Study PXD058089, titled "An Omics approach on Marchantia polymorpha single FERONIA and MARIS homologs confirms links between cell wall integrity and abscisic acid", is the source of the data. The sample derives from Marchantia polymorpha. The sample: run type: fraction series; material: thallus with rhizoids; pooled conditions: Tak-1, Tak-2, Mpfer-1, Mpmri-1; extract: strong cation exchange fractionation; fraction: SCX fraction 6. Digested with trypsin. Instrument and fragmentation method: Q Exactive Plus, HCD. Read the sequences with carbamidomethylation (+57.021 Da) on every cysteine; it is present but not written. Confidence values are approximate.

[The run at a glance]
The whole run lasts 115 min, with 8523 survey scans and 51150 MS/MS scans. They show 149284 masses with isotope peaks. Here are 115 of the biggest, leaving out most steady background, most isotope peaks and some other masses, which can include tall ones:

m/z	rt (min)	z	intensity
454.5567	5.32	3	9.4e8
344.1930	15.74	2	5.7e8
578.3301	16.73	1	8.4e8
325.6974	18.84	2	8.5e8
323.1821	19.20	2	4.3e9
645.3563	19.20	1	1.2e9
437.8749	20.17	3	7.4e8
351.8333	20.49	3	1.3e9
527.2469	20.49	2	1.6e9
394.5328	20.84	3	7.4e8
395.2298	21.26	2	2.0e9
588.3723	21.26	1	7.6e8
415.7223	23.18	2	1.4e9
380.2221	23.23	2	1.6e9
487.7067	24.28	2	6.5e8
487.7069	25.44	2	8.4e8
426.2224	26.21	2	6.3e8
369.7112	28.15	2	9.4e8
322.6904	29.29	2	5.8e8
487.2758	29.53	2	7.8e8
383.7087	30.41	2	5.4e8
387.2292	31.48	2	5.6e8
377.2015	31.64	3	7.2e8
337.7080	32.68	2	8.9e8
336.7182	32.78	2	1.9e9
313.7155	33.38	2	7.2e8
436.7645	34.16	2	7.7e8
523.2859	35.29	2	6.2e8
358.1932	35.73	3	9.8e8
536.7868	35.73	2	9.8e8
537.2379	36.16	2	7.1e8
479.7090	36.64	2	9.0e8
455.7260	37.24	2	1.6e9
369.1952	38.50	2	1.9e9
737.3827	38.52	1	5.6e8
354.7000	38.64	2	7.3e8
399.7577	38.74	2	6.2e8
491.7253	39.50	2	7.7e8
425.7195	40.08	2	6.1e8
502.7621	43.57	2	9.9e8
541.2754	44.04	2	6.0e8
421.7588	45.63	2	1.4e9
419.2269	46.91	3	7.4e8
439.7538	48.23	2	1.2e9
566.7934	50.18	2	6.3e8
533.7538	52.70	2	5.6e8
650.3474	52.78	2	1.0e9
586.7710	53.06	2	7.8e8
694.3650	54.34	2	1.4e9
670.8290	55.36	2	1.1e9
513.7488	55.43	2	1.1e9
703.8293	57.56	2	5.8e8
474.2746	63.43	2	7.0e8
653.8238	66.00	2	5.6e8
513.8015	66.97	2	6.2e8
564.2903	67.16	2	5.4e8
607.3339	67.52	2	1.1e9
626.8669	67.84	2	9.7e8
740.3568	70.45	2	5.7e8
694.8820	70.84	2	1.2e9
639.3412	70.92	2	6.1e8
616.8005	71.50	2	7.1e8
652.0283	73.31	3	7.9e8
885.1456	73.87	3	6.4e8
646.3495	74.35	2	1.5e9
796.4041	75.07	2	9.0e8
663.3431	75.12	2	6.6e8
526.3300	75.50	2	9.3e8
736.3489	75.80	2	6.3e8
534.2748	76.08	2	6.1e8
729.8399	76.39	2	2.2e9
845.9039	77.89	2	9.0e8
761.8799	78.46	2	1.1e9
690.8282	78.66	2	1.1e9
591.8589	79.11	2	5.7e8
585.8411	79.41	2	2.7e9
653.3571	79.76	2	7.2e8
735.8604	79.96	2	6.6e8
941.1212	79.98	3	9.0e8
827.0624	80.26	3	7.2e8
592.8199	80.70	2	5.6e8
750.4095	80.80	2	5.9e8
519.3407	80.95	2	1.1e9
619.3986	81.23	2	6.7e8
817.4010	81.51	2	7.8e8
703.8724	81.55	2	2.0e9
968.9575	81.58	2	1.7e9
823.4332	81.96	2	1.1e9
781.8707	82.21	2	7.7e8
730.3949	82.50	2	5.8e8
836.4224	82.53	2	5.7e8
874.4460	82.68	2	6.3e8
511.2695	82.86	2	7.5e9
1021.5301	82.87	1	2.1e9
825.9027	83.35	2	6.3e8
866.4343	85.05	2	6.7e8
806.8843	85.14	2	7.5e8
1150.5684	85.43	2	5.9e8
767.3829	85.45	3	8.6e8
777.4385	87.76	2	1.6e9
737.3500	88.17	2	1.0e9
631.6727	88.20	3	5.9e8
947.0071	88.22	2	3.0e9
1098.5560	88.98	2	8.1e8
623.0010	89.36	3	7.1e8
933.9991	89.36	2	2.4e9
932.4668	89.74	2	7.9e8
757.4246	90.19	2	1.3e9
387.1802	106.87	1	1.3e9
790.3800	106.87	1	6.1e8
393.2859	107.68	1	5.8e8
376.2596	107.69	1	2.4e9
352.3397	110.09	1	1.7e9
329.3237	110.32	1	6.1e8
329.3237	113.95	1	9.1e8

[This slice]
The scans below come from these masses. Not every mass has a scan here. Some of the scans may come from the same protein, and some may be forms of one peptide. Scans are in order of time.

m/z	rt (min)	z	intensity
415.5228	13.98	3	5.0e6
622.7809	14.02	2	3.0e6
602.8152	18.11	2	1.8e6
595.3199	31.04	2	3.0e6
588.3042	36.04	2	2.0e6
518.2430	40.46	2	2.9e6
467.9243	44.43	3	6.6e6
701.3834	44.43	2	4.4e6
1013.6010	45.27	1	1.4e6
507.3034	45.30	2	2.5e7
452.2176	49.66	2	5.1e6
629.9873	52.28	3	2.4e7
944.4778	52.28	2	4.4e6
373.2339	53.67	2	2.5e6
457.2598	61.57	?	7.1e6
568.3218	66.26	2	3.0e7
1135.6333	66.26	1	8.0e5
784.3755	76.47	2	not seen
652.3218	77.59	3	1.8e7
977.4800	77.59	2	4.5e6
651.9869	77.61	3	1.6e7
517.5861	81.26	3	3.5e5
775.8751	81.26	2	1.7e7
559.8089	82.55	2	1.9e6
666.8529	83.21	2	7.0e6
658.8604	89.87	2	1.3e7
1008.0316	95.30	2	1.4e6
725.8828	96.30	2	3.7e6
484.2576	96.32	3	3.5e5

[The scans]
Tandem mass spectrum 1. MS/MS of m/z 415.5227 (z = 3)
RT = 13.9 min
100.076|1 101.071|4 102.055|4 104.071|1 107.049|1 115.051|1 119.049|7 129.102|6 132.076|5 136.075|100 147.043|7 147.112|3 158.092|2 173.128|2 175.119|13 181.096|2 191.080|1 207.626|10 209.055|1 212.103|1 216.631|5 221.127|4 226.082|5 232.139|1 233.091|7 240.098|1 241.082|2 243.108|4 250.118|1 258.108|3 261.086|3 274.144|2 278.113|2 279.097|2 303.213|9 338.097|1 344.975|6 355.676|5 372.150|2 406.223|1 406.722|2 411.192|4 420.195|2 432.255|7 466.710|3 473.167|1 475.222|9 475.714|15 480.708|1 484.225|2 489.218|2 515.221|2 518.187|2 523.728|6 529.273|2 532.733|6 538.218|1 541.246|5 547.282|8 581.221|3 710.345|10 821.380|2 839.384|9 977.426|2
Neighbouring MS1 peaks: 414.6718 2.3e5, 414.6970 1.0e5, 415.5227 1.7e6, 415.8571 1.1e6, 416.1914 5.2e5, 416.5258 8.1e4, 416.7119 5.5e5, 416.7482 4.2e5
Interpreted peaks:
136.075 → imm(Y)
475.714 → y7-NH3++
175.119 → y1
207.626 → y3-H2O++
710.345 → y5
303.213 → y2
475.222 → y7-H2O++
839.384 → y6
547.282 → y4
432.255 → y3
532.733 → y8-NH3++
355.676 → y5++
216.631 → y3++
541.246 → y8++
243.108 → int. NQ
411.192 → y6-H2O++
102.055 → imm(E)
101.071 → imm(Q)
258.108 → int. QE
261.086 → b2-NH3
274.144 → y4++
278.113 → b2
484.225 → y7++
372.150 → int. NQE
158.092 → y1-NH3
821.380 → y6-H2O
529.273 → y4-H2O
279.097 → int. YD
518.187 → b4-NH3
420.195 → y6++
240.098 → int. QE-H2O
250.118 → a2
Peptide matches: {"YNQEYDEKR": 0.99}

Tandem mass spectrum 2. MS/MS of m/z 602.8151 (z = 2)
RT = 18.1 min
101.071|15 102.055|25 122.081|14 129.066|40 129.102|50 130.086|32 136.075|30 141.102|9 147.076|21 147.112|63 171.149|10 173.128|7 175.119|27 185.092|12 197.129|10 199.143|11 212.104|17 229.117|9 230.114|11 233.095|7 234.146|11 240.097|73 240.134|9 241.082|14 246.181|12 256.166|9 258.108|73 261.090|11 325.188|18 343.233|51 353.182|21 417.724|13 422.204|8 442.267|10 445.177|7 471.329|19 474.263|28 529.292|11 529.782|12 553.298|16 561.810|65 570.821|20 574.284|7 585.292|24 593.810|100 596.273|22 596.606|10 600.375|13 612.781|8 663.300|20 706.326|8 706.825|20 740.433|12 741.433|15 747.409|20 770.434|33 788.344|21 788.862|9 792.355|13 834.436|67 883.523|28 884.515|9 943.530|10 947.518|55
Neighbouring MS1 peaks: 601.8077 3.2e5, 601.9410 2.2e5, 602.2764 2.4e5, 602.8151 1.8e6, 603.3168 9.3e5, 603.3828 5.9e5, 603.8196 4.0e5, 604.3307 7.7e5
Interpreted peaks:
593.810 → precursor-H2O++
240.097 → b2-H2O
258.108 → b2
834.436 → y7
147.112 → y1
947.518 → y8
343.233 → y3
129.102 → y1-H2O
770.434 → y7-CH4SO
130.086 → y1-NH3
474.263 → y8++
883.523 → y8-CH4SO
102.055 → a1
353.182 → b3-H2O
747.409 → y6
471.329 → y4
101.071 → imm(Q)
241.082 → b2-NH3
417.724 → y7++
600.375 → y5
529.782 → y9-NH3++
246.181 → y2
529.292 → y9-H2O++
230.114 → a2
197.129 → int. PV
442.267 → y8-CH4SO++
Peptide matches: {"EQLSM(+15.99)EKPVK": 0.99}

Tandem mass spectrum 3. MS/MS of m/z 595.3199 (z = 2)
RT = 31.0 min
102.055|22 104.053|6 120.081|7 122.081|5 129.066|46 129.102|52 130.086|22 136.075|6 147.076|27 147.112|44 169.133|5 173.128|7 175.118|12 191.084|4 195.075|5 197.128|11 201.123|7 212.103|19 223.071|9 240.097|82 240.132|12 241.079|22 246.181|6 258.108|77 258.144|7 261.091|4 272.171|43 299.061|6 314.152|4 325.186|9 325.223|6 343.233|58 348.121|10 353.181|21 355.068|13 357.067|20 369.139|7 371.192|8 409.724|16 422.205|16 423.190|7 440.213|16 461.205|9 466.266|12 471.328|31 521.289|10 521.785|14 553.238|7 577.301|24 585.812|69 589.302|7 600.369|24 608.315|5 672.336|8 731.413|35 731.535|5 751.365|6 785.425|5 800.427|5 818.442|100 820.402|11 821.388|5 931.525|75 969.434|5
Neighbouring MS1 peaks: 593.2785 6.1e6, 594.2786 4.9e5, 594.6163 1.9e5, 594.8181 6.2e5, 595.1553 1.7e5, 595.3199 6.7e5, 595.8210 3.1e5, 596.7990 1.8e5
Interpreted peaks:
818.442 → y7
240.097 → b2-H2O
258.108 → b2
931.525 → y8
585.812 → precursor-H2O++
343.233 → y3
129.102 → y1-H2O
147.112 → y1
731.413 → y6
471.328 → y4
600.369 → y5
102.055 → a1
130.086 → y1-NH3
241.079 → b2-NH3
353.181 → b3-H2O
440.213 → b4-H2O
409.724 → y7++
521.785 → y9-NH3++
466.266 → y8++
240.132 → int. EK-H2O
197.128 → int. PV
521.289 → y9-H2O++
348.121 → int. SME
461.205 → int. LSME
371.192 → b3
173.128 → int. LS-CO
201.123 → int. LS
258.144 → int. EK
246.181 → y2
325.223 → y3-H2O
104.053 → imm(M)
800.427 → y7-H2O
169.133 → int. PV-CO
261.091 → int. ME
Peptide matches: {"EQLSMEKPVK isolated at M+1": 0.99}

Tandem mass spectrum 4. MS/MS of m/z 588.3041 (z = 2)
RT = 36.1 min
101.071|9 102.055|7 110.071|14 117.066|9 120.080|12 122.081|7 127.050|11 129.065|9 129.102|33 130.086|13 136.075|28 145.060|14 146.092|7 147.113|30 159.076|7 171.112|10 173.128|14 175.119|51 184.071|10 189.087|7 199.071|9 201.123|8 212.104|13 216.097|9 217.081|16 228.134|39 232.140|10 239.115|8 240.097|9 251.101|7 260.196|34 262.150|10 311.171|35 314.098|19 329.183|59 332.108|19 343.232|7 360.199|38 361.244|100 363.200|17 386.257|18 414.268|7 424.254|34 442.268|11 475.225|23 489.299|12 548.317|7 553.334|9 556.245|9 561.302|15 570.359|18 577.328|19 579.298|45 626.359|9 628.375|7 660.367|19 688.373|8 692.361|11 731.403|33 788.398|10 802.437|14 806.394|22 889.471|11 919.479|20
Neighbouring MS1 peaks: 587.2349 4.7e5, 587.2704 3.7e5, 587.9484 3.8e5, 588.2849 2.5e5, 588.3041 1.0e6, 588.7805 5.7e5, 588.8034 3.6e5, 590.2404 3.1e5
Interpreted peaks:
175.119 → y1
579.298 → precursor-H2O++
806.394 → y7
919.479 → y8
577.328 → y5
363.200 → y3
692.361 → y6
788.398 → y7-H2O
262.150 → y2
240.097 → b2-NH3
101.071 → a1
239.115 → b2-H2O
Peptide matches: {"QQLNDTLTSR": 0.99}

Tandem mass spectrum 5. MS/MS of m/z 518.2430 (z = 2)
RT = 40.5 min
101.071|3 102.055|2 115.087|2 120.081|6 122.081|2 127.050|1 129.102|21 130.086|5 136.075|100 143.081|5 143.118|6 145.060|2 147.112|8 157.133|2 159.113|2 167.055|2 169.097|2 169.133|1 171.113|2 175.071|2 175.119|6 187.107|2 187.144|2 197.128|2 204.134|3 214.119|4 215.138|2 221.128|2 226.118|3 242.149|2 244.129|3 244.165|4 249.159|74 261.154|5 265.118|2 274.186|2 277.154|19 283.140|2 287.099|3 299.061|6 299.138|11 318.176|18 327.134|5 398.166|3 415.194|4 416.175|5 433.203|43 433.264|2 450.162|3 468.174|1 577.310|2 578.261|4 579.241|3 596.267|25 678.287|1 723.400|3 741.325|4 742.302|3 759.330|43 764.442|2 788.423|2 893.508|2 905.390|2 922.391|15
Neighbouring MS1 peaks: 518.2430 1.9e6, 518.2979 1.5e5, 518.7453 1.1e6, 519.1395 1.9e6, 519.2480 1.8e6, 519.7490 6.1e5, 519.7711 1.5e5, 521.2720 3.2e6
Interpreted peaks:
136.075 → imm(Y)
249.159 → a2
433.203 → y4
759.330 → y6
596.267 → y5
129.102 → y1-H2O
277.154 → b2
318.176 → y3
922.391 → y7
299.138 → int. YY-CO
147.112 → y1
416.175 → y4-NH3
130.086 → y1-NH3
261.154 → y2
327.134 → int. YY
415.194 → y4-H2O
287.099 → int. N(+0.98)GN
742.302 → y6-NH3
579.241 → y5-NH3
450.162 → int. YN(+0.98)GN
244.129 → y2-NH3
Peptide matches: {"LYYYN(+0.98)GNK": 0.99}

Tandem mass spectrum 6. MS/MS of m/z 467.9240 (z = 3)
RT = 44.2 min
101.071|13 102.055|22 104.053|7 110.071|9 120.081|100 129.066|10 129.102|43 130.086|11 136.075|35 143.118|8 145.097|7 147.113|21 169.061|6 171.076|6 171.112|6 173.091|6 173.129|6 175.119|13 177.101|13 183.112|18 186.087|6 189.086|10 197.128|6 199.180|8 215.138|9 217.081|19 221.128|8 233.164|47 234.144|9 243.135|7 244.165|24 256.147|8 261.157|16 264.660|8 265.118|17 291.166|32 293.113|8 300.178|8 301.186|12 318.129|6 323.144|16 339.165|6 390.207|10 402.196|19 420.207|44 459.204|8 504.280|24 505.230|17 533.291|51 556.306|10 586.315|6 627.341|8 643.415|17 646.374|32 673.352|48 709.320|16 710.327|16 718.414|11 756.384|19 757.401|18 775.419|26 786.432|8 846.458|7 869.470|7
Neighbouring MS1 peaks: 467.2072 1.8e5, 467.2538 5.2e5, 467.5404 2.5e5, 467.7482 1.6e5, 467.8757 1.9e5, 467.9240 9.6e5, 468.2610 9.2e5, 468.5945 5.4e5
Interpreted peaks:
533.291 → y5
420.207 → y4
129.102 → y1-H2O
291.166 → y3
646.374 → y6
775.419 → y7
102.055 → imm(E)
147.113 → y1
402.196 → y4-H2O
756.384 → b7
757.401 → y7-H2O
101.071 → imm(Q)
130.086 → y1-NH3
556.306 → b5
234.144 → y2
627.341 → b6
869.470 → b8
846.458 → y8
Peptide matches: {"VKEQAAELLEGSK": 0.99}

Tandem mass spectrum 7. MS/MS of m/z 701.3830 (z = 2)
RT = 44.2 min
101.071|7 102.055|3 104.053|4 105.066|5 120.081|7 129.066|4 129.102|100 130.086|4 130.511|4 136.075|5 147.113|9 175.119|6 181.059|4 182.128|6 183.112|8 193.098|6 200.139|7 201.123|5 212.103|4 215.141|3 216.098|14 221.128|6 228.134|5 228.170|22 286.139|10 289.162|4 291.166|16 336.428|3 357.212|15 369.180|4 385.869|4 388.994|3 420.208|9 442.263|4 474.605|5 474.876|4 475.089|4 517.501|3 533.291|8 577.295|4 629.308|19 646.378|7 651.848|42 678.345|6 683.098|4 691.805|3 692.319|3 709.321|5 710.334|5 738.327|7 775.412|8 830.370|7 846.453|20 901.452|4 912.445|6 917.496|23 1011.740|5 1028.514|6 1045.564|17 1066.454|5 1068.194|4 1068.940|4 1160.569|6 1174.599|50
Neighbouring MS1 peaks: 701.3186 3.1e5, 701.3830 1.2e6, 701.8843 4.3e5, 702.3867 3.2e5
The same neutral mass as scan 6, at another charge and at about the same time. The peaks in common include scan 6's y1, y3, y4, y5, y6, y7 and y8.
Interpreted peaks:
129.102 → y1-H2O
1174.599 → y11
651.848 → y12++
917.496 → y9
228.170 → b2
846.453 → y8
1045.564 → y10
291.166 → y3
357.212 → b3
420.208 → y4
147.113 → y1
533.291 → y5
775.412 → y7
101.071 → imm(Q)
646.378 → y6
1028.514 → y10-NH3
130.086 → y1-NH3
102.055 → imm(E)
Peptide matches: {"VKEQAAELLEGSK": 0.99}

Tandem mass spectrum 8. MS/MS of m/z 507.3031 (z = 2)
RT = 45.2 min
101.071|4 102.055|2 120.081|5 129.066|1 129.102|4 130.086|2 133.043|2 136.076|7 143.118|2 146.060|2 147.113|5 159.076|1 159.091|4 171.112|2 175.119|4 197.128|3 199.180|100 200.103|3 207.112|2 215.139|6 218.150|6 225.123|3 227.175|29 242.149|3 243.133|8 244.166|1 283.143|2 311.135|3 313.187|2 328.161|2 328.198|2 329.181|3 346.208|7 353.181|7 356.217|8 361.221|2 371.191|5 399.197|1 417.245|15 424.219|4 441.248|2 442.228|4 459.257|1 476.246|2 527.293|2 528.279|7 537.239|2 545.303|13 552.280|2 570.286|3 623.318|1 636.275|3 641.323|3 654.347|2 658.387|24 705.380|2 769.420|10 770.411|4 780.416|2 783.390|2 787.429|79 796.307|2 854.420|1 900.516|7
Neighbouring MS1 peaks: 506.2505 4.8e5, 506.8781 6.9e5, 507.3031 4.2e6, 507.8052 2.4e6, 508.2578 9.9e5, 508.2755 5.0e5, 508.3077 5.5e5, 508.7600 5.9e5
Interpreted peaks:
199.180 → a2
787.429 → y7
227.175 → b2
658.387 → y6
417.245 → y4
545.303 → y5
769.420 → y7-H2O
356.217 → b3
243.133 → int. IE
900.516 → y8
353.181 → int. ELQ-H2O
528.279 → y5-NH3
346.208 → y3
218.150 → y2
215.139 → int. IE-CO
371.191 → int. ELQ
147.113 → y1
129.102 → y1-H2O
101.071 → imm(Q)
442.228 → int. ELQA
200.103 → int. QA
329.181 → y3-NH3
242.149 → int. LQ
225.123 → int. IE-H2O
130.086 → y1-NH3
328.161 → int. QAQ
328.198 → y3-H2O
102.055 → imm(E)
441.248 → int. LQAQ
313.187 → int. LQA
399.197 → int. QAQA
Peptide matches: {"LIELQAQAK": 0.99}

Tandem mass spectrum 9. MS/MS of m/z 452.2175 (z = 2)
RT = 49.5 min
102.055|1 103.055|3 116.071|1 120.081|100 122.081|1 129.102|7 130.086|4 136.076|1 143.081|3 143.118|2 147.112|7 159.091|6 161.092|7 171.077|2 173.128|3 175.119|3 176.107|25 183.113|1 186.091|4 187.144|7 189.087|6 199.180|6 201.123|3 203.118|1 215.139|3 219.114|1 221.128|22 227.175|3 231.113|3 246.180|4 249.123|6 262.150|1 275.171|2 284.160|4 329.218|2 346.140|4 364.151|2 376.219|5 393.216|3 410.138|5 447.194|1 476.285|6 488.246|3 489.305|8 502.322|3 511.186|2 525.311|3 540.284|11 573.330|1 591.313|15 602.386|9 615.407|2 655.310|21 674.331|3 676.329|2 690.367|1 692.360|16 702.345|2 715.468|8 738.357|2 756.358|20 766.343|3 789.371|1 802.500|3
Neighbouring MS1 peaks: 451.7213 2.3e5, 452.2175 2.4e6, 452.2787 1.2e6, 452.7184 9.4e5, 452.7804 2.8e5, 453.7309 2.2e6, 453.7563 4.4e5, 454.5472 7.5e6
Interpreted peaks:
120.081 → imm(F)
221.128 → a2
655.310 → y5
756.358 → y6
692.360 → y6-CH4SO
591.313 → y5-CH4SO
540.284 → y4
129.102 → y1-H2O
147.112 → y1
249.123 → b2
476.285 → y4-CH4SO
410.138 → int. DFM(+15.99)
246.180 → y2
130.086 → y1-NH3
346.140 → b3-H2O
393.216 → y3
231.113 → b2-H2O
511.186 → int. TDFM(+15.99)
364.151 → b3
329.218 → y3-CH4SO
Peptide matches: {"FTDFM(+15.99)VK": 0.99}
Likely also present: TSLLITGAK (2+), giving b2 189.087, y3 275.171, y4 376.219, y5 489.305, y6 602.386, y7 715.468, y8 802.500

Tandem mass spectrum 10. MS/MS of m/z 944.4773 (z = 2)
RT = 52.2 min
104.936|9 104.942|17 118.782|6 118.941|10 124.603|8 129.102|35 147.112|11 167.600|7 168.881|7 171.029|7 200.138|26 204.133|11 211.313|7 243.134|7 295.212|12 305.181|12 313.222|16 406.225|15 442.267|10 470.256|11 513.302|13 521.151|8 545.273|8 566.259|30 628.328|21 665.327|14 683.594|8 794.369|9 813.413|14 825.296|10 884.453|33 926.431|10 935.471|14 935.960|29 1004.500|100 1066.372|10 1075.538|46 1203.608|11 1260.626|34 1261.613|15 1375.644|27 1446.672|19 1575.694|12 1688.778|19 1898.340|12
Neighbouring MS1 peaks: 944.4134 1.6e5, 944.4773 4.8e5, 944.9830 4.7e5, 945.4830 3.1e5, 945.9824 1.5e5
Interpreted peaks:
1004.500 → y9
1075.538 → y10
129.102 → y1-H2O
1260.626 → y12
884.453 → b9
566.259 → y5
935.960 → precursor-NH3++
1375.644 → y13
200.138 → b2
628.328 → b6
1446.672 → y14
313.222 → b3
406.225 → y4
665.327 → y6
813.413 → b8
935.471 → precursor-H2O++
513.302 → b5
295.212 → b3-H2O
305.181 → y3
204.133 → y2
147.112 → y1
1203.608 → y11
442.267 → b4
794.369 → y7
243.134 → int. LE
Peptide matches: {"AKLEADGQAPLEVCTTGK": 0.99}

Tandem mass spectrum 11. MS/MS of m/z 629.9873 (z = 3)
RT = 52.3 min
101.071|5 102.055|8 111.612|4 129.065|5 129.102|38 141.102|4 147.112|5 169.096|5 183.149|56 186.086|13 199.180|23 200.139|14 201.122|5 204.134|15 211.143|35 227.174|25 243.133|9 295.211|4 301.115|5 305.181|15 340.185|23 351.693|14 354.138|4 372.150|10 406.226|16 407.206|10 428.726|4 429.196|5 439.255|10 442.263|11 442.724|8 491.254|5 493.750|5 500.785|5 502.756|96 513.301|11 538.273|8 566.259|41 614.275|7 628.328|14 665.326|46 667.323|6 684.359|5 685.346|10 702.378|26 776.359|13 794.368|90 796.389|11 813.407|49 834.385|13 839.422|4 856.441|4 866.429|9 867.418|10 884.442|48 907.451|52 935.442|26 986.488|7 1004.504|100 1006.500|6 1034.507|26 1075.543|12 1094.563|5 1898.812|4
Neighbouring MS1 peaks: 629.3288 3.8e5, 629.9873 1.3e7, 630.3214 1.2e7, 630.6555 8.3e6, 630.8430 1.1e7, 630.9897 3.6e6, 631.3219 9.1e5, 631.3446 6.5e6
The same neutral mass as scan 10, at another charge and at about the same time. Shared peaks include that scan's y2, y3, y4, y5, y6, y7, y9 and y10.
Interpreted peaks:
1004.504 → y9
502.756 → y9++
794.368 → y7
183.149 → int. PL-CO
907.451 → y8
813.407 → b8
884.442 → b9
665.326 → y6
566.259 → y5
129.102 → y1-H2O
211.143 → int. PL
340.185 → int. PLE
406.226 → y4
305.181 → y3
204.134 → y2
628.328 → b6
200.139 → b2
186.086 → int. GQ
776.359 → y7-H2O
1075.543 → y10
442.263 → b4
513.301 → b5
685.346 → b7
407.206 → b8++
439.255 → int. PLEV
867.418 → b9-NH3
372.150 → int. ADGQ
866.429 → b9-H2O
243.133 → int. LE
538.273 → y10++
102.055 → imm(E)
442.724 → b9++
986.488 → y9-H2O
101.071 → imm(Q)
301.115 → int. DGQ
493.750 → y9-H2O++
147.112 → y1
491.254 → b10++
169.096 → int. AP
429.196 → int. LEAD
141.102 → int. AP-CO
295.211 → b3-H2O
Peptide matches: {"AKLEADGQAPLEVCTTGK": 0.99}

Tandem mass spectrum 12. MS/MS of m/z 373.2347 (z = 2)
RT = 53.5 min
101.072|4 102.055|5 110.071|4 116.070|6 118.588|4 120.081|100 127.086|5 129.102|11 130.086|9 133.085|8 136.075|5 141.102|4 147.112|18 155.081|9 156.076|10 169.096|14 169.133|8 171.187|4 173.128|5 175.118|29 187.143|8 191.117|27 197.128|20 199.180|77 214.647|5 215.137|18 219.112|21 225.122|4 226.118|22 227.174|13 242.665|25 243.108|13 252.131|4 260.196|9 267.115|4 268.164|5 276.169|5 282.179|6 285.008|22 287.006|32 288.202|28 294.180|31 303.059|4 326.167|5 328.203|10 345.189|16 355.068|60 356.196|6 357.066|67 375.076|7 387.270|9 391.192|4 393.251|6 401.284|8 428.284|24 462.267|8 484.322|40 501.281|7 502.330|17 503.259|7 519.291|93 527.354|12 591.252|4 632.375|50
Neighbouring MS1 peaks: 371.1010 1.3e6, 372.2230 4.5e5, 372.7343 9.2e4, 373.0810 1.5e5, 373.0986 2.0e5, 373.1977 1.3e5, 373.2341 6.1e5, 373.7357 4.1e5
Interpreted peaks:
120.081 → imm(F)
519.291 → y5
199.180 → a2
632.375 → y6
294.180 → y2
226.118 → int. GPA
147.112 → y1
227.174 → b2
129.102 → y1-H2O
130.086 → y1-NH3
462.267 → y4
268.164 → int. LGP
276.169 → y2-H2O
Peptide matches: {"LLGPAFK": 0.99}

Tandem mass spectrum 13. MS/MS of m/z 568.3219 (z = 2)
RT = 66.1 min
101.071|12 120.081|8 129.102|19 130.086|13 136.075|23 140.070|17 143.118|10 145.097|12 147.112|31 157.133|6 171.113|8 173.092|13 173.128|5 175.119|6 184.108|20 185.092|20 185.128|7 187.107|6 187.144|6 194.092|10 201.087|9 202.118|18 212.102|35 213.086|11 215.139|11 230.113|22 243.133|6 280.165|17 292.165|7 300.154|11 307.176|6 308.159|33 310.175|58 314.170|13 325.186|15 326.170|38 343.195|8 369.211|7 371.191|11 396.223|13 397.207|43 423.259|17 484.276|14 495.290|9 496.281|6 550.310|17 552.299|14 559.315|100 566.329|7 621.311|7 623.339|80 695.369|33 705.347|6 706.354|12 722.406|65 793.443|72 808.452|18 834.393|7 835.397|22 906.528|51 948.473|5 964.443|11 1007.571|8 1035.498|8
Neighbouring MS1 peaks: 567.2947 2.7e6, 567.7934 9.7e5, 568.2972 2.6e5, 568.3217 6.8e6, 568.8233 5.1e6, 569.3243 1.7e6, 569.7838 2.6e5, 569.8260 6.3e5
Interpreted peaks:
559.315 → precursor-H2O++
623.339 → y5
793.443 → y7
722.406 → y6
310.175 → y2
906.528 → y8
397.207 → b4-NH3
326.170 → b3-NH3
212.102 → b2-H2O
695.369 → b7-H2O
147.112 → y1
136.075 → imm(Y)
230.113 → b2
129.102 → y1-H2O
202.118 → a2
808.452 → b8-H2O
423.259 → y3
325.186 → b3-H2O
552.299 → y4
314.170 → int. AEI
130.086 → y1-NH3
396.223 → b4-H2O
173.092 → int. AE-CO
101.071 → a1
371.191 → int. AVAE
300.154 → int. VAE
215.139 → int. TL
213.086 → b2-NH3
143.118 → int. AV-CO
495.290 → b5-H2O
201.087 → int. AE
171.113 → int. AV
343.195 → b3
1007.571 → y9
566.329 → b6-H2O
292.165 → y2-H2O
185.128 → int. LA
243.133 → int. EI
157.133 → int. LA-CO
187.144 → int. TL-CO
Peptide matches: {"QTLAVAEIYK": 0.99}

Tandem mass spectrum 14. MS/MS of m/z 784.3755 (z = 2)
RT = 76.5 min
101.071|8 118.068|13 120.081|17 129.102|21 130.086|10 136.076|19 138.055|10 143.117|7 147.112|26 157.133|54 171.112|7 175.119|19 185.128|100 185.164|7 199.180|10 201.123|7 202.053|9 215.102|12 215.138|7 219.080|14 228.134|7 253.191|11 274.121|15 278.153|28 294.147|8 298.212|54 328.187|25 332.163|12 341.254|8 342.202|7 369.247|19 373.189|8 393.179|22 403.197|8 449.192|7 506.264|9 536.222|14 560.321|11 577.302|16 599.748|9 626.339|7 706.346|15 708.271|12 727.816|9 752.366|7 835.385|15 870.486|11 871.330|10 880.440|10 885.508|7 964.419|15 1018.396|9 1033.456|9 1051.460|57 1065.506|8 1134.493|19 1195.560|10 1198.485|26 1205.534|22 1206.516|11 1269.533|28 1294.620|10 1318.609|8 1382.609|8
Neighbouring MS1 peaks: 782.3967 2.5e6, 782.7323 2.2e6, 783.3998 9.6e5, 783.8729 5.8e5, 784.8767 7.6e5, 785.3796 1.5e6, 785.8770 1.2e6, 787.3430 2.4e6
Interpreted peaks:
185.128 → b2
1051.460 → y9
157.133 → a2
298.212 → b3
1269.533 → y11
278.153 → y2
147.112 → y1
1198.485 → y10
1205.534 → y11-CH4SO
393.179 → y3
129.102 → y1-H2O
369.247 → b4
1134.493 → y10-CH4SO
577.302 → y5
835.385 → y7
964.419 → y8
706.346 → y6
219.080 → int. AM(+15.99)
332.163 → int. LAM(+15.99)
130.086 → y1-NH3
1033.456 → y9-H2O
506.264 → y4
599.748 → y10++
1318.609 → y12-CH4SO
341.254 → a4
1382.609 → y12
Peptide matches: {"ALLAM(+15.99)SEEEALDMK isolated at M+1": 0.99}

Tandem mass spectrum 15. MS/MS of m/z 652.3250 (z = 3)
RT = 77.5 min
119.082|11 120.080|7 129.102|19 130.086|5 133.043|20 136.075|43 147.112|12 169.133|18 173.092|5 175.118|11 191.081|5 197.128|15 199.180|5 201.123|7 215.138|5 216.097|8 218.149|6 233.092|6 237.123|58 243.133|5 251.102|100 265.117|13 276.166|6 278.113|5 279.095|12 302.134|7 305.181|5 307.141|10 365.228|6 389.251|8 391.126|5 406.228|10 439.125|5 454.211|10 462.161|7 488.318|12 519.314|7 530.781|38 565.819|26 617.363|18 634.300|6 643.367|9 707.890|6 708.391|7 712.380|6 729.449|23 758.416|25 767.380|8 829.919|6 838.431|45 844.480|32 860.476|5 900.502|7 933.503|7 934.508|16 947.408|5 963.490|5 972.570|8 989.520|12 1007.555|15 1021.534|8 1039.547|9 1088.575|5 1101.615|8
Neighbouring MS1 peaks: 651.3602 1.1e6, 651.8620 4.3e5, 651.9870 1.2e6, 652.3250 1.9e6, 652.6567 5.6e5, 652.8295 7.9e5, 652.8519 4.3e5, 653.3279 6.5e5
Interpreted peaks:
251.102 → a2
838.431 → y15++
136.075 → imm(Y)
844.480 → y8
758.416 → y14++
729.449 → y7
133.043 → imm(C(cam))
129.102 → y1-H2O
197.128 → int. LT-H2O
147.112 → y1
279.095 → b2
406.228 → y4
643.367 → y12++
972.570 → y9
1101.615 → y10
462.161 → int. CTEA
201.123 → y2-NH3
519.314 → y5
708.391 → y13++ isotope
302.134 → int. TEA
365.228 → y7++
707.890 → y13++
829.919 → y15-NH3++
218.149 → y2
391.126 → int. CTE
305.181 → y3
243.133 → int. LE
439.125 → b3
215.138 → int. LT
130.086 → y1-NH3
Peptide matches: {"DYCTEALEKDPLLTSAK isolated at M+1": 0.99}

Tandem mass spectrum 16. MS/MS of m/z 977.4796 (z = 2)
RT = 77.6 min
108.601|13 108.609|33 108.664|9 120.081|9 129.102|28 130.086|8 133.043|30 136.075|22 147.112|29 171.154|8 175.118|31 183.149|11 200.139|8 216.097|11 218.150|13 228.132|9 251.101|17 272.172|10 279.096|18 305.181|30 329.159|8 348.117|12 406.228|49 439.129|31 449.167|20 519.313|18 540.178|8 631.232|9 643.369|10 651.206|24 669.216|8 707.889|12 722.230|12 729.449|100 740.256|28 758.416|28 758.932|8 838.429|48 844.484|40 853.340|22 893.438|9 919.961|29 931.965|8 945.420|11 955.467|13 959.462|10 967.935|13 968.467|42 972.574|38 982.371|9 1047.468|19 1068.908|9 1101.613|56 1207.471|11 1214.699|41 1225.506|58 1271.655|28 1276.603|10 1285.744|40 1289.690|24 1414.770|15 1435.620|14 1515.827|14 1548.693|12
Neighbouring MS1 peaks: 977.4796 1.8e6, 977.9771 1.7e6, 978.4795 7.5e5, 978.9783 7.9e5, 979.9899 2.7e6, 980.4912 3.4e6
Interpreted peaks:
729.449 → y7
1225.506 → b10
1101.613 → y10
406.228 → y4
838.429 → y15++
968.467 → precursor-H2O++
1214.699 → y11
844.484 → y8
1285.744 → y12
972.574 → y9
439.129 → b3
133.043 → imm(C(cam))
305.181 → y3
147.112 → y1
919.961 → y16++
740.256 → b6
129.102 → y1-H2O
758.416 → y14++
651.206 → b5-H2O
853.340 → b7
136.075 → imm(Y)
519.313 → y5
279.096 → b2
251.101 → a2
1414.770 → y13
1435.620 → b12
1515.827 → y14
218.150 → y2
707.889 → y13++
643.369 → y12++
982.371 → b8
130.086 → y1-NH3
200.139 → y2-H2O
669.216 → b5
540.178 → b4
Peptide matches: {"DYCTEALEKDPLLTSAK": 0.99}

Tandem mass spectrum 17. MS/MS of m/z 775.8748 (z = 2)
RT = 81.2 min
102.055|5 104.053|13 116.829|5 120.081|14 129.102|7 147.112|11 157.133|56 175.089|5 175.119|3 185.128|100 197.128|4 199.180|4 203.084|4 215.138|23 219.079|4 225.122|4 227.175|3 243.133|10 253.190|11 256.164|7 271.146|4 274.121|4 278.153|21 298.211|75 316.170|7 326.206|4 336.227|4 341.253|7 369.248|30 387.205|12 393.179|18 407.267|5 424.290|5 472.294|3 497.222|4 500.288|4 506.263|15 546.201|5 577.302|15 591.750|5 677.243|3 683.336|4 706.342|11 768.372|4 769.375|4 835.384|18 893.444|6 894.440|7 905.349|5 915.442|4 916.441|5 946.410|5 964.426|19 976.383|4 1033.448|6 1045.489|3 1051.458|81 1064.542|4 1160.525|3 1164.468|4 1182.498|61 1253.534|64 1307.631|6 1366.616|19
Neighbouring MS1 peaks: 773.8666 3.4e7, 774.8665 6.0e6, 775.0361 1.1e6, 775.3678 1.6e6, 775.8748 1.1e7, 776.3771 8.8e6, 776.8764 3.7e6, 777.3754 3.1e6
Interpreted peaks:
185.128 → b2
1051.458 → y9
298.211 → b3
1253.534 → y11
1182.498 → y10
157.133 → a2
369.248 → b4
278.153 → y2
1366.616 → y12
964.426 → y8
393.179 → y3
835.384 → y7
577.302 → y5
506.263 → y4
104.053 → imm(M)
706.342 → y6
147.112 → y1
129.102 → y1-H2O
316.170 → int. LAM
341.253 → a4
1033.448 → y9-H2O
102.055 → imm(E)
591.750 → y10++
946.410 → y8-H2O
175.089 → int. AM-CO
500.288 → b5
199.180 → int. LL-CO
203.084 → int. AM
219.079 → int. MS
472.294 → a5
227.175 → int. LL
1045.489 → b10
Peptide matches: {"ALLAMSEEEALDMK": 0.99}

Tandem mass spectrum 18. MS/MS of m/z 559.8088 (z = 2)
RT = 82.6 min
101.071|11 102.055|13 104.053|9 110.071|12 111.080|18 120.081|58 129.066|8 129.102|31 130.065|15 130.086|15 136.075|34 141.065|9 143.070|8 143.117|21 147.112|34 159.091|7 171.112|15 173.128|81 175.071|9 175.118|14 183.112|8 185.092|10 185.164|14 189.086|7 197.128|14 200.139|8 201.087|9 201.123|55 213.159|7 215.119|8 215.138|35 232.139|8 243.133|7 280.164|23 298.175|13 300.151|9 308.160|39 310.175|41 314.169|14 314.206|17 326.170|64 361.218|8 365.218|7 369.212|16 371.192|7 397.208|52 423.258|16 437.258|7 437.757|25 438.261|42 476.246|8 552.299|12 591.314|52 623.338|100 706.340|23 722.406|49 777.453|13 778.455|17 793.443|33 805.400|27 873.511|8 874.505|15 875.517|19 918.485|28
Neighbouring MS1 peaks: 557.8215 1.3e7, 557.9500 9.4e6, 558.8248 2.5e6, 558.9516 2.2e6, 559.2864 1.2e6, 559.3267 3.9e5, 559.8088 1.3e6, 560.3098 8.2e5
Relative to scan 13, the neutral mass is about 17.03 Da lighter. The peaks in common include that scan's y1, y2, y3, y4, y5, y6 and y7. Moved by the same mass: scan 13's b3 to 326.170.
Interpreted peaks:
623.338 → y5
326.170 → b3
397.208 → b4
722.406 → y6
310.175 → y2
308.160 → b3-H2O
147.112 → y1
136.075 → imm(Y)
793.443 → y7
129.102 → y1-H2O
423.258 → y3
369.212 → a4
130.086 → y1-NH3
314.169 → int. AEI
102.055 → imm(E)
298.175 → a3
552.299 → y4
101.071 → imm(Q)
185.092 → a2
371.192 → int. AVAE
Peptide matches: {"(-17.03)-QTLAVAEIYK": 0.99}

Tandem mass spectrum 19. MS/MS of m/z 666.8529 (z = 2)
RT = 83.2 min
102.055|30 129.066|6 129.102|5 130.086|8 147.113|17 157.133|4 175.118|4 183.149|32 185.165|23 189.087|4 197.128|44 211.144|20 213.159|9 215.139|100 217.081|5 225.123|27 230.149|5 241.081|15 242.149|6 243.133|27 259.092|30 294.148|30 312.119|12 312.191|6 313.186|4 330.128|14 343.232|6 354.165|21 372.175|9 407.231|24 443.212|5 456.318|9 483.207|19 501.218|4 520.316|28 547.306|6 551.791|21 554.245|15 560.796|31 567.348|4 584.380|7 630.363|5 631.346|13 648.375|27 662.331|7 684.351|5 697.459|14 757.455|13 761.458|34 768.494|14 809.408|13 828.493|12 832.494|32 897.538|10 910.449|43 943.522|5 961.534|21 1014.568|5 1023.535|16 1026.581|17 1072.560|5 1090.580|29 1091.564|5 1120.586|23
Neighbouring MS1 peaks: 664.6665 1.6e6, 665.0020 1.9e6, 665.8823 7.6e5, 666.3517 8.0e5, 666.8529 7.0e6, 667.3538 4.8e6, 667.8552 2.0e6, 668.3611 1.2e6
Interpreted peaks:
215.139 → a2
761.458 → y6
832.494 → y7
102.055 → a1
294.148 → y2
259.092 → int. EE
1090.580 → y9
520.316 → y4
225.123 → b2-H2O
648.375 → y5
243.133 → b2
407.231 → y3
961.534 → y8
354.165 → b3-H2O
483.207 → b4-H2O
147.113 → y1
1026.581 → y9-CH4SO
241.081 → int. EE-H2O
554.245 → b5-H2O
330.128 → int. EEA
768.494 → y7-CH4SO
697.459 → y6-CH4SO
631.346 → y5-NH3
312.119 → int. EEA-H2O
897.538 → y8-CH4SO
456.318 → y4-CH4SO
372.175 → b3
130.086 → y1-NH3
584.380 → y5-CH4SO
242.149 → int. LQ
343.232 → y3-CH4SO
129.102 → y1-H2O
1072.560 → y9-H2O
230.149 → y2-CH4SO
943.522 → y8-H2O
443.212 → int. IEEA
313.186 → int. ALQ
501.218 → b4
Peptide matches: {"EIEEALQLLM(+15.99)K": 0.90}
Likely also present: VLPLTFDASLEK (2+), giving b2 213.159, y5 547.306, y6 662.331, y7 809.408, y8 910.449, y9 1023.535, y10 1120.586

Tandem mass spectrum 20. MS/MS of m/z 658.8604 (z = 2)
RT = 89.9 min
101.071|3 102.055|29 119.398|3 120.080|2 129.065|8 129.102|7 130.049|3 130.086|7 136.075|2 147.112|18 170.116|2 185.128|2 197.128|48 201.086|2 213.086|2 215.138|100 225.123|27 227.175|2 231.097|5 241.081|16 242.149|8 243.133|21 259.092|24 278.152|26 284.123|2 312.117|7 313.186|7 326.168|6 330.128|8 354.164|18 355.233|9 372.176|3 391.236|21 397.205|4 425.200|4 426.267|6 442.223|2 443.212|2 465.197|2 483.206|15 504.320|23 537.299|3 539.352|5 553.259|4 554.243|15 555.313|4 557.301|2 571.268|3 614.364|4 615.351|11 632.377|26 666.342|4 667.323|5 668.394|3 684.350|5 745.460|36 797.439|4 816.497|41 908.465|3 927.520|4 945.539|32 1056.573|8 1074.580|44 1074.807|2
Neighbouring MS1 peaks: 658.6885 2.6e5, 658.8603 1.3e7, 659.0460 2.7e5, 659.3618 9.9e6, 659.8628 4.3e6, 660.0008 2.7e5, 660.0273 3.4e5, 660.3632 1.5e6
Relative to scan 19, the neutral mass is about 15.98 Da lighter. The peaks in common include scan 19's b2, b3 and y1. Moved by the same mass: that scan's y3 to 391.236, y4 to 504.320, y5 to 632.377, y6 to 745.460, y7 to 816.497.
Interpreted peaks:
215.138 → a2
1074.580 → y9
816.497 → y7
745.460 → y6
945.539 → y8
102.055 → a1
225.123 → b2-H2O
278.152 → y2
632.377 → y5
259.092 → int. EE
504.320 → y4
243.133 → b2
391.236 → y3
147.112 → y1
354.164 → b3-H2O
241.081 → int. EE-H2O
554.243 → b5-H2O
483.206 → b4-H2O
615.351 → y5-NH3
355.233 → int. LQL
1056.573 → y9-H2O
330.128 → int. EEA
242.149 → int. LQ
312.117 → int. EEA-H2O
129.102 → y1-H2O
313.186 → int. ALQ
130.086 → y1-NH3
426.267 → int. ALQL
667.323 → b6-H2O
231.097 → int. EE-CO
372.176 → b3
908.465 → b8-H2O
101.071 → imm(Q)
443.212 → int. IEEA
227.175 → int. LL
185.128 → int. AL
201.086 → int. EA
Peptide matches: {"EIEEALQLLMK": 0.99}

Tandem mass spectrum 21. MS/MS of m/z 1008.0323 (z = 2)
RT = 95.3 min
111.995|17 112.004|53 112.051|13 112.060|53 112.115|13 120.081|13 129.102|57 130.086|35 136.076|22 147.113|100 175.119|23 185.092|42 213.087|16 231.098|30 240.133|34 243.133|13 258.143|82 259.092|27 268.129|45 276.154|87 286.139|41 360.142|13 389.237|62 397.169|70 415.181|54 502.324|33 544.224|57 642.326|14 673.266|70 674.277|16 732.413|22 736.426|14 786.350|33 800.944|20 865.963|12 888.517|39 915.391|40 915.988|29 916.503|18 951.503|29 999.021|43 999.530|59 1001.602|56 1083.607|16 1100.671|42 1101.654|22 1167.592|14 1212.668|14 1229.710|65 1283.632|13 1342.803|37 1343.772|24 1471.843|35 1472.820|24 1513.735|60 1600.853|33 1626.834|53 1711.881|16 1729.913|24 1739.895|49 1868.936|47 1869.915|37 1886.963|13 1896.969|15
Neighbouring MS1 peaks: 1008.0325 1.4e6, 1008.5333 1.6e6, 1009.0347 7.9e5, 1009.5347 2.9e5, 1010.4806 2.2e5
Interpreted peaks:
147.113 → y1
276.154 → y2
258.143 → a3
397.169 → b4-H2O
673.266 → b6
1229.710 → y10
389.237 → y3
1513.735 → b13
999.530 → precursor-NH3++
129.102 → y1-H2O
544.224 → b5
1001.602 → y8
415.181 → b4
1626.834 → b14
1739.895 → b15
1868.936 → b16
268.129 → b3-H2O
999.021 → precursor-H2O++
185.092 → b2
1100.671 → y9
286.139 → b3
915.391 → b8
888.517 → y7
1342.803 → y11
130.086 → y1-NH3
1471.843 → y12
1600.853 → y13
502.324 → y4
786.350 → b7
231.098 → int. TE
915.988 → y15++
951.503 → y16++
259.092 → int. EE
1729.913 → y14
732.413 → y6
800.944 → y13++
213.087 → int. TE-H2O
1711.881 → y14-H2O
642.326 → b11++
736.426 → y12++
1212.668 → y10-NH3
1283.632 → b11
243.133 → int. EL
360.142 → int. TEE
Peptide matches: {"(+42.01)-AATEEELEVLRTELLEK": 0.99}

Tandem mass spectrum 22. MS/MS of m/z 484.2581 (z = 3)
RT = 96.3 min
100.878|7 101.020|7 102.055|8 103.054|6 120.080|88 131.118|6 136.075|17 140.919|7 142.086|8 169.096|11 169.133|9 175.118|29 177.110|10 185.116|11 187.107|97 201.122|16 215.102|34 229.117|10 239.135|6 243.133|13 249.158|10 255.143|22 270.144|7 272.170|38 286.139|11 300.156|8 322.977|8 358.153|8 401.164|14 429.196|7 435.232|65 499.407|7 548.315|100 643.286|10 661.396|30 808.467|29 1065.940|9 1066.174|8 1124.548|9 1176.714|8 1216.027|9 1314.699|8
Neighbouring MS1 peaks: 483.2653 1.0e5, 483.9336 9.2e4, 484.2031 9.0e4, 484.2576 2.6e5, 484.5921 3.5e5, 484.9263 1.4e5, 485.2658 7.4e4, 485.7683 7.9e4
Interpreted peaks:
548.315 → y4
187.107 → a2
120.080 → imm(F)
435.232 → y3
272.170 → y2
215.102 → b2
661.396 → y5
175.118 → y1
808.467 → y6
255.143 → y2-NH3
136.075 → imm(Y)
201.122 → int. DL-CO
401.164 → b4
243.133 → int. LE
286.139 → b3
643.286 → b6
229.117 → int. DL
300.156 → int. ADL
102.055 → imm(E)
429.196 → int. ADLE
Peptide matches: {"DVADLEFLLYPR": 0.99}

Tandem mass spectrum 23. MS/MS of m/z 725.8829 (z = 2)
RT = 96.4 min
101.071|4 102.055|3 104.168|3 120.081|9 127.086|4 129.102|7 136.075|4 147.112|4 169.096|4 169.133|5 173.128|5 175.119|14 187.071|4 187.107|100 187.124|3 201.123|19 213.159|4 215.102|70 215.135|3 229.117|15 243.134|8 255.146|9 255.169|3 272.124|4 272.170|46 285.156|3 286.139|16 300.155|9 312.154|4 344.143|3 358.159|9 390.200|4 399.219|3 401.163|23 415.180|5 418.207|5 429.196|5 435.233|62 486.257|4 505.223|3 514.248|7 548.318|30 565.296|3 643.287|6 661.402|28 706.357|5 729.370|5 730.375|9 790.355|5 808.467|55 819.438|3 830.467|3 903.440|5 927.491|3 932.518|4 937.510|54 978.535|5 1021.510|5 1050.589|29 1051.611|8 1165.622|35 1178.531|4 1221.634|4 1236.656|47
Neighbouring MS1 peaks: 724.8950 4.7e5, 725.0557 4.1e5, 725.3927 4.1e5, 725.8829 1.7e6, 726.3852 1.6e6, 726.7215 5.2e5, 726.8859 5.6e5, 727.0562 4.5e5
Same neutral mass as scan 22, at another charge and at about the same time. The peaks in common include that scan's b4, b6, y1, y2, y3, y4, y5 and y6.
Interpreted peaks:
187.107 → a2
215.102 → b2
435.233 → y3
808.467 → y6
937.510 → y7
1236.656 → y10
272.170 → y2
1165.622 → y9
548.318 → y4
1050.589 → y8
661.402 → y5
401.163 → b4
201.123 → int. DL-CO
286.139 → b3
229.117 → int. DL
175.119 → y1
300.155 → int. ADL
255.146 → y2-NH3
358.159 → int. DLE
120.081 → imm(F)
243.134 → int. LE
514.248 → b5
643.287 → b6
429.196 → int. ADLE
790.355 → b7
418.207 → y3-NH3
903.440 → b8
390.200 → int. LEF
486.257 → a5
136.075 → imm(Y)
187.071 → int. AD
399.219 → int. VADL
102.055 → imm(E)
Peptide matches: {"DVADLEFLLYPR": 0.99}

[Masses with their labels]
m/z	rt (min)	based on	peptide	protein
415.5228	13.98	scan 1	YNQEYDEKR	peptidylprolyl isomerase (A0A176W5K0)
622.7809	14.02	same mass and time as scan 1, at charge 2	YNQEYDEKR	peptidylprolyl isomerase (A0A176W5K0)
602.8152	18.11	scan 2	EQLSM(+15.99)EKPVK	glycine--tRNA ligase (A0A176WKK4)
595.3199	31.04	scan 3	EQLSMEKPVK isolated at M+1	glycine--tRNA ligase (A0A176WKK4)
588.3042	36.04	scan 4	QQLNDTLTSR	glycine--tRNA ligase (A0A176WKK4)
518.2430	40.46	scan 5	LYYYN(+0.98)GNK	glycine--tRNA ligase (A0A176WKK4)
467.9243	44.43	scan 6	VKEQAAELLEGSK	peptidylprolyl isomerase (A0A176W5K0)
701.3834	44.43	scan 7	VKEQAAELLEGSK	peptidylprolyl isomerase (A0A176W5K0)
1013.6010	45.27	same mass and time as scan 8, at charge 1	LIELQAQAK	peptidylprolyl isomerase (A0A176W5K0)
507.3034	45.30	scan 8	LIELQAQAK	peptidylprolyl isomerase (A0A176W5K0)
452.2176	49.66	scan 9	FTDFM(+15.99)VK	glycine--tRNA ligase (A0A176WKK4)
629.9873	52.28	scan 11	AKLEADGQAPLEVCTTGK	glycine--tRNA ligase (A0A176WKK4)
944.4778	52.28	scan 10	AKLEADGQAPLEVCTTGK	glycine--tRNA ligase (A0A176WKK4)
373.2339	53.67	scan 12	LLGPAFK	glycine--tRNA ligase (A0A176WKK4)
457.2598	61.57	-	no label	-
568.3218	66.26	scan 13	QTLAVAEIYK	peptidylprolyl isomerase (A0A176W5K0)
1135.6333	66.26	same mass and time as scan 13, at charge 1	QTLAVAEIYK	peptidylprolyl isomerase (A0A176W5K0)
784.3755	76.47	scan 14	ALLAM(+15.99)SEEEALDMK isolated at M+1	glycine--tRNA ligase (A0A176WKK4)
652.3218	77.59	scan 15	DYCTEALEKDPLLTSAK isolated at M+1	glycine--tRNA ligase (A0A176WKK4)
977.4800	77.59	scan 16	DYCTEALEKDPLLTSAK	glycine--tRNA ligase (A0A176WKK4)
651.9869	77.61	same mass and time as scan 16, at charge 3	DYCTEALEKDPLLTSAK	glycine--tRNA ligase (A0A176WKK4)
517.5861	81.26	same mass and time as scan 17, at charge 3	ALLAMSEEEALDMK	glycine--tRNA ligase (A0A176WKK4)
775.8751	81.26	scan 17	ALLAMSEEEALDMK	glycine--tRNA ligase (A0A176WKK4)
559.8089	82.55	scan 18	(-17.03)-QTLAVAEIYK	peptidylprolyl isomerase (A0A176W5K0)
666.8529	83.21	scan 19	EIEEALQLLM(+15.99)K	glycine--tRNA ligase (A0A176WKK4)
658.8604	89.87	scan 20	EIEEALQLLMK	glycine--tRNA ligase (A0A176WKK4)
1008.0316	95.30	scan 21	(+42.01)-AATEEELEVLRTELLEK	glycine--tRNA ligase (A0A176WKK4)
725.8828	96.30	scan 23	DVADLEFLLYPR	glycine--tRNA ligase (A0A176WKK4)
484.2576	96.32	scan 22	DVADLEFLLYPR	glycine--tRNA ligase (A0A176WKK4)

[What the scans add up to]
- Scans 1, 6, 7, 8, 13 and 18: 4 peptides of peptidylprolyl isomerase (AXG93_1468s1000, A0A176W5K0). These scans cover residues 442-450, 482-491 and 516-537 of its 557 residues.
- Scans 2, 3, 4, 5, 9, 10, 11, 12, 14, 15, 16, 17, 19, 20, 21, 22 and 23: 11 peptides of glycine--tRNA ligase (AXG93_2852s1130, A0A176WKK4). These scans cover residues 2-18, 41-51, 82-91, 158-164, 180-196, 272-279, 328-339, 341-350, 464-470 and 479-510 of its 696 residues.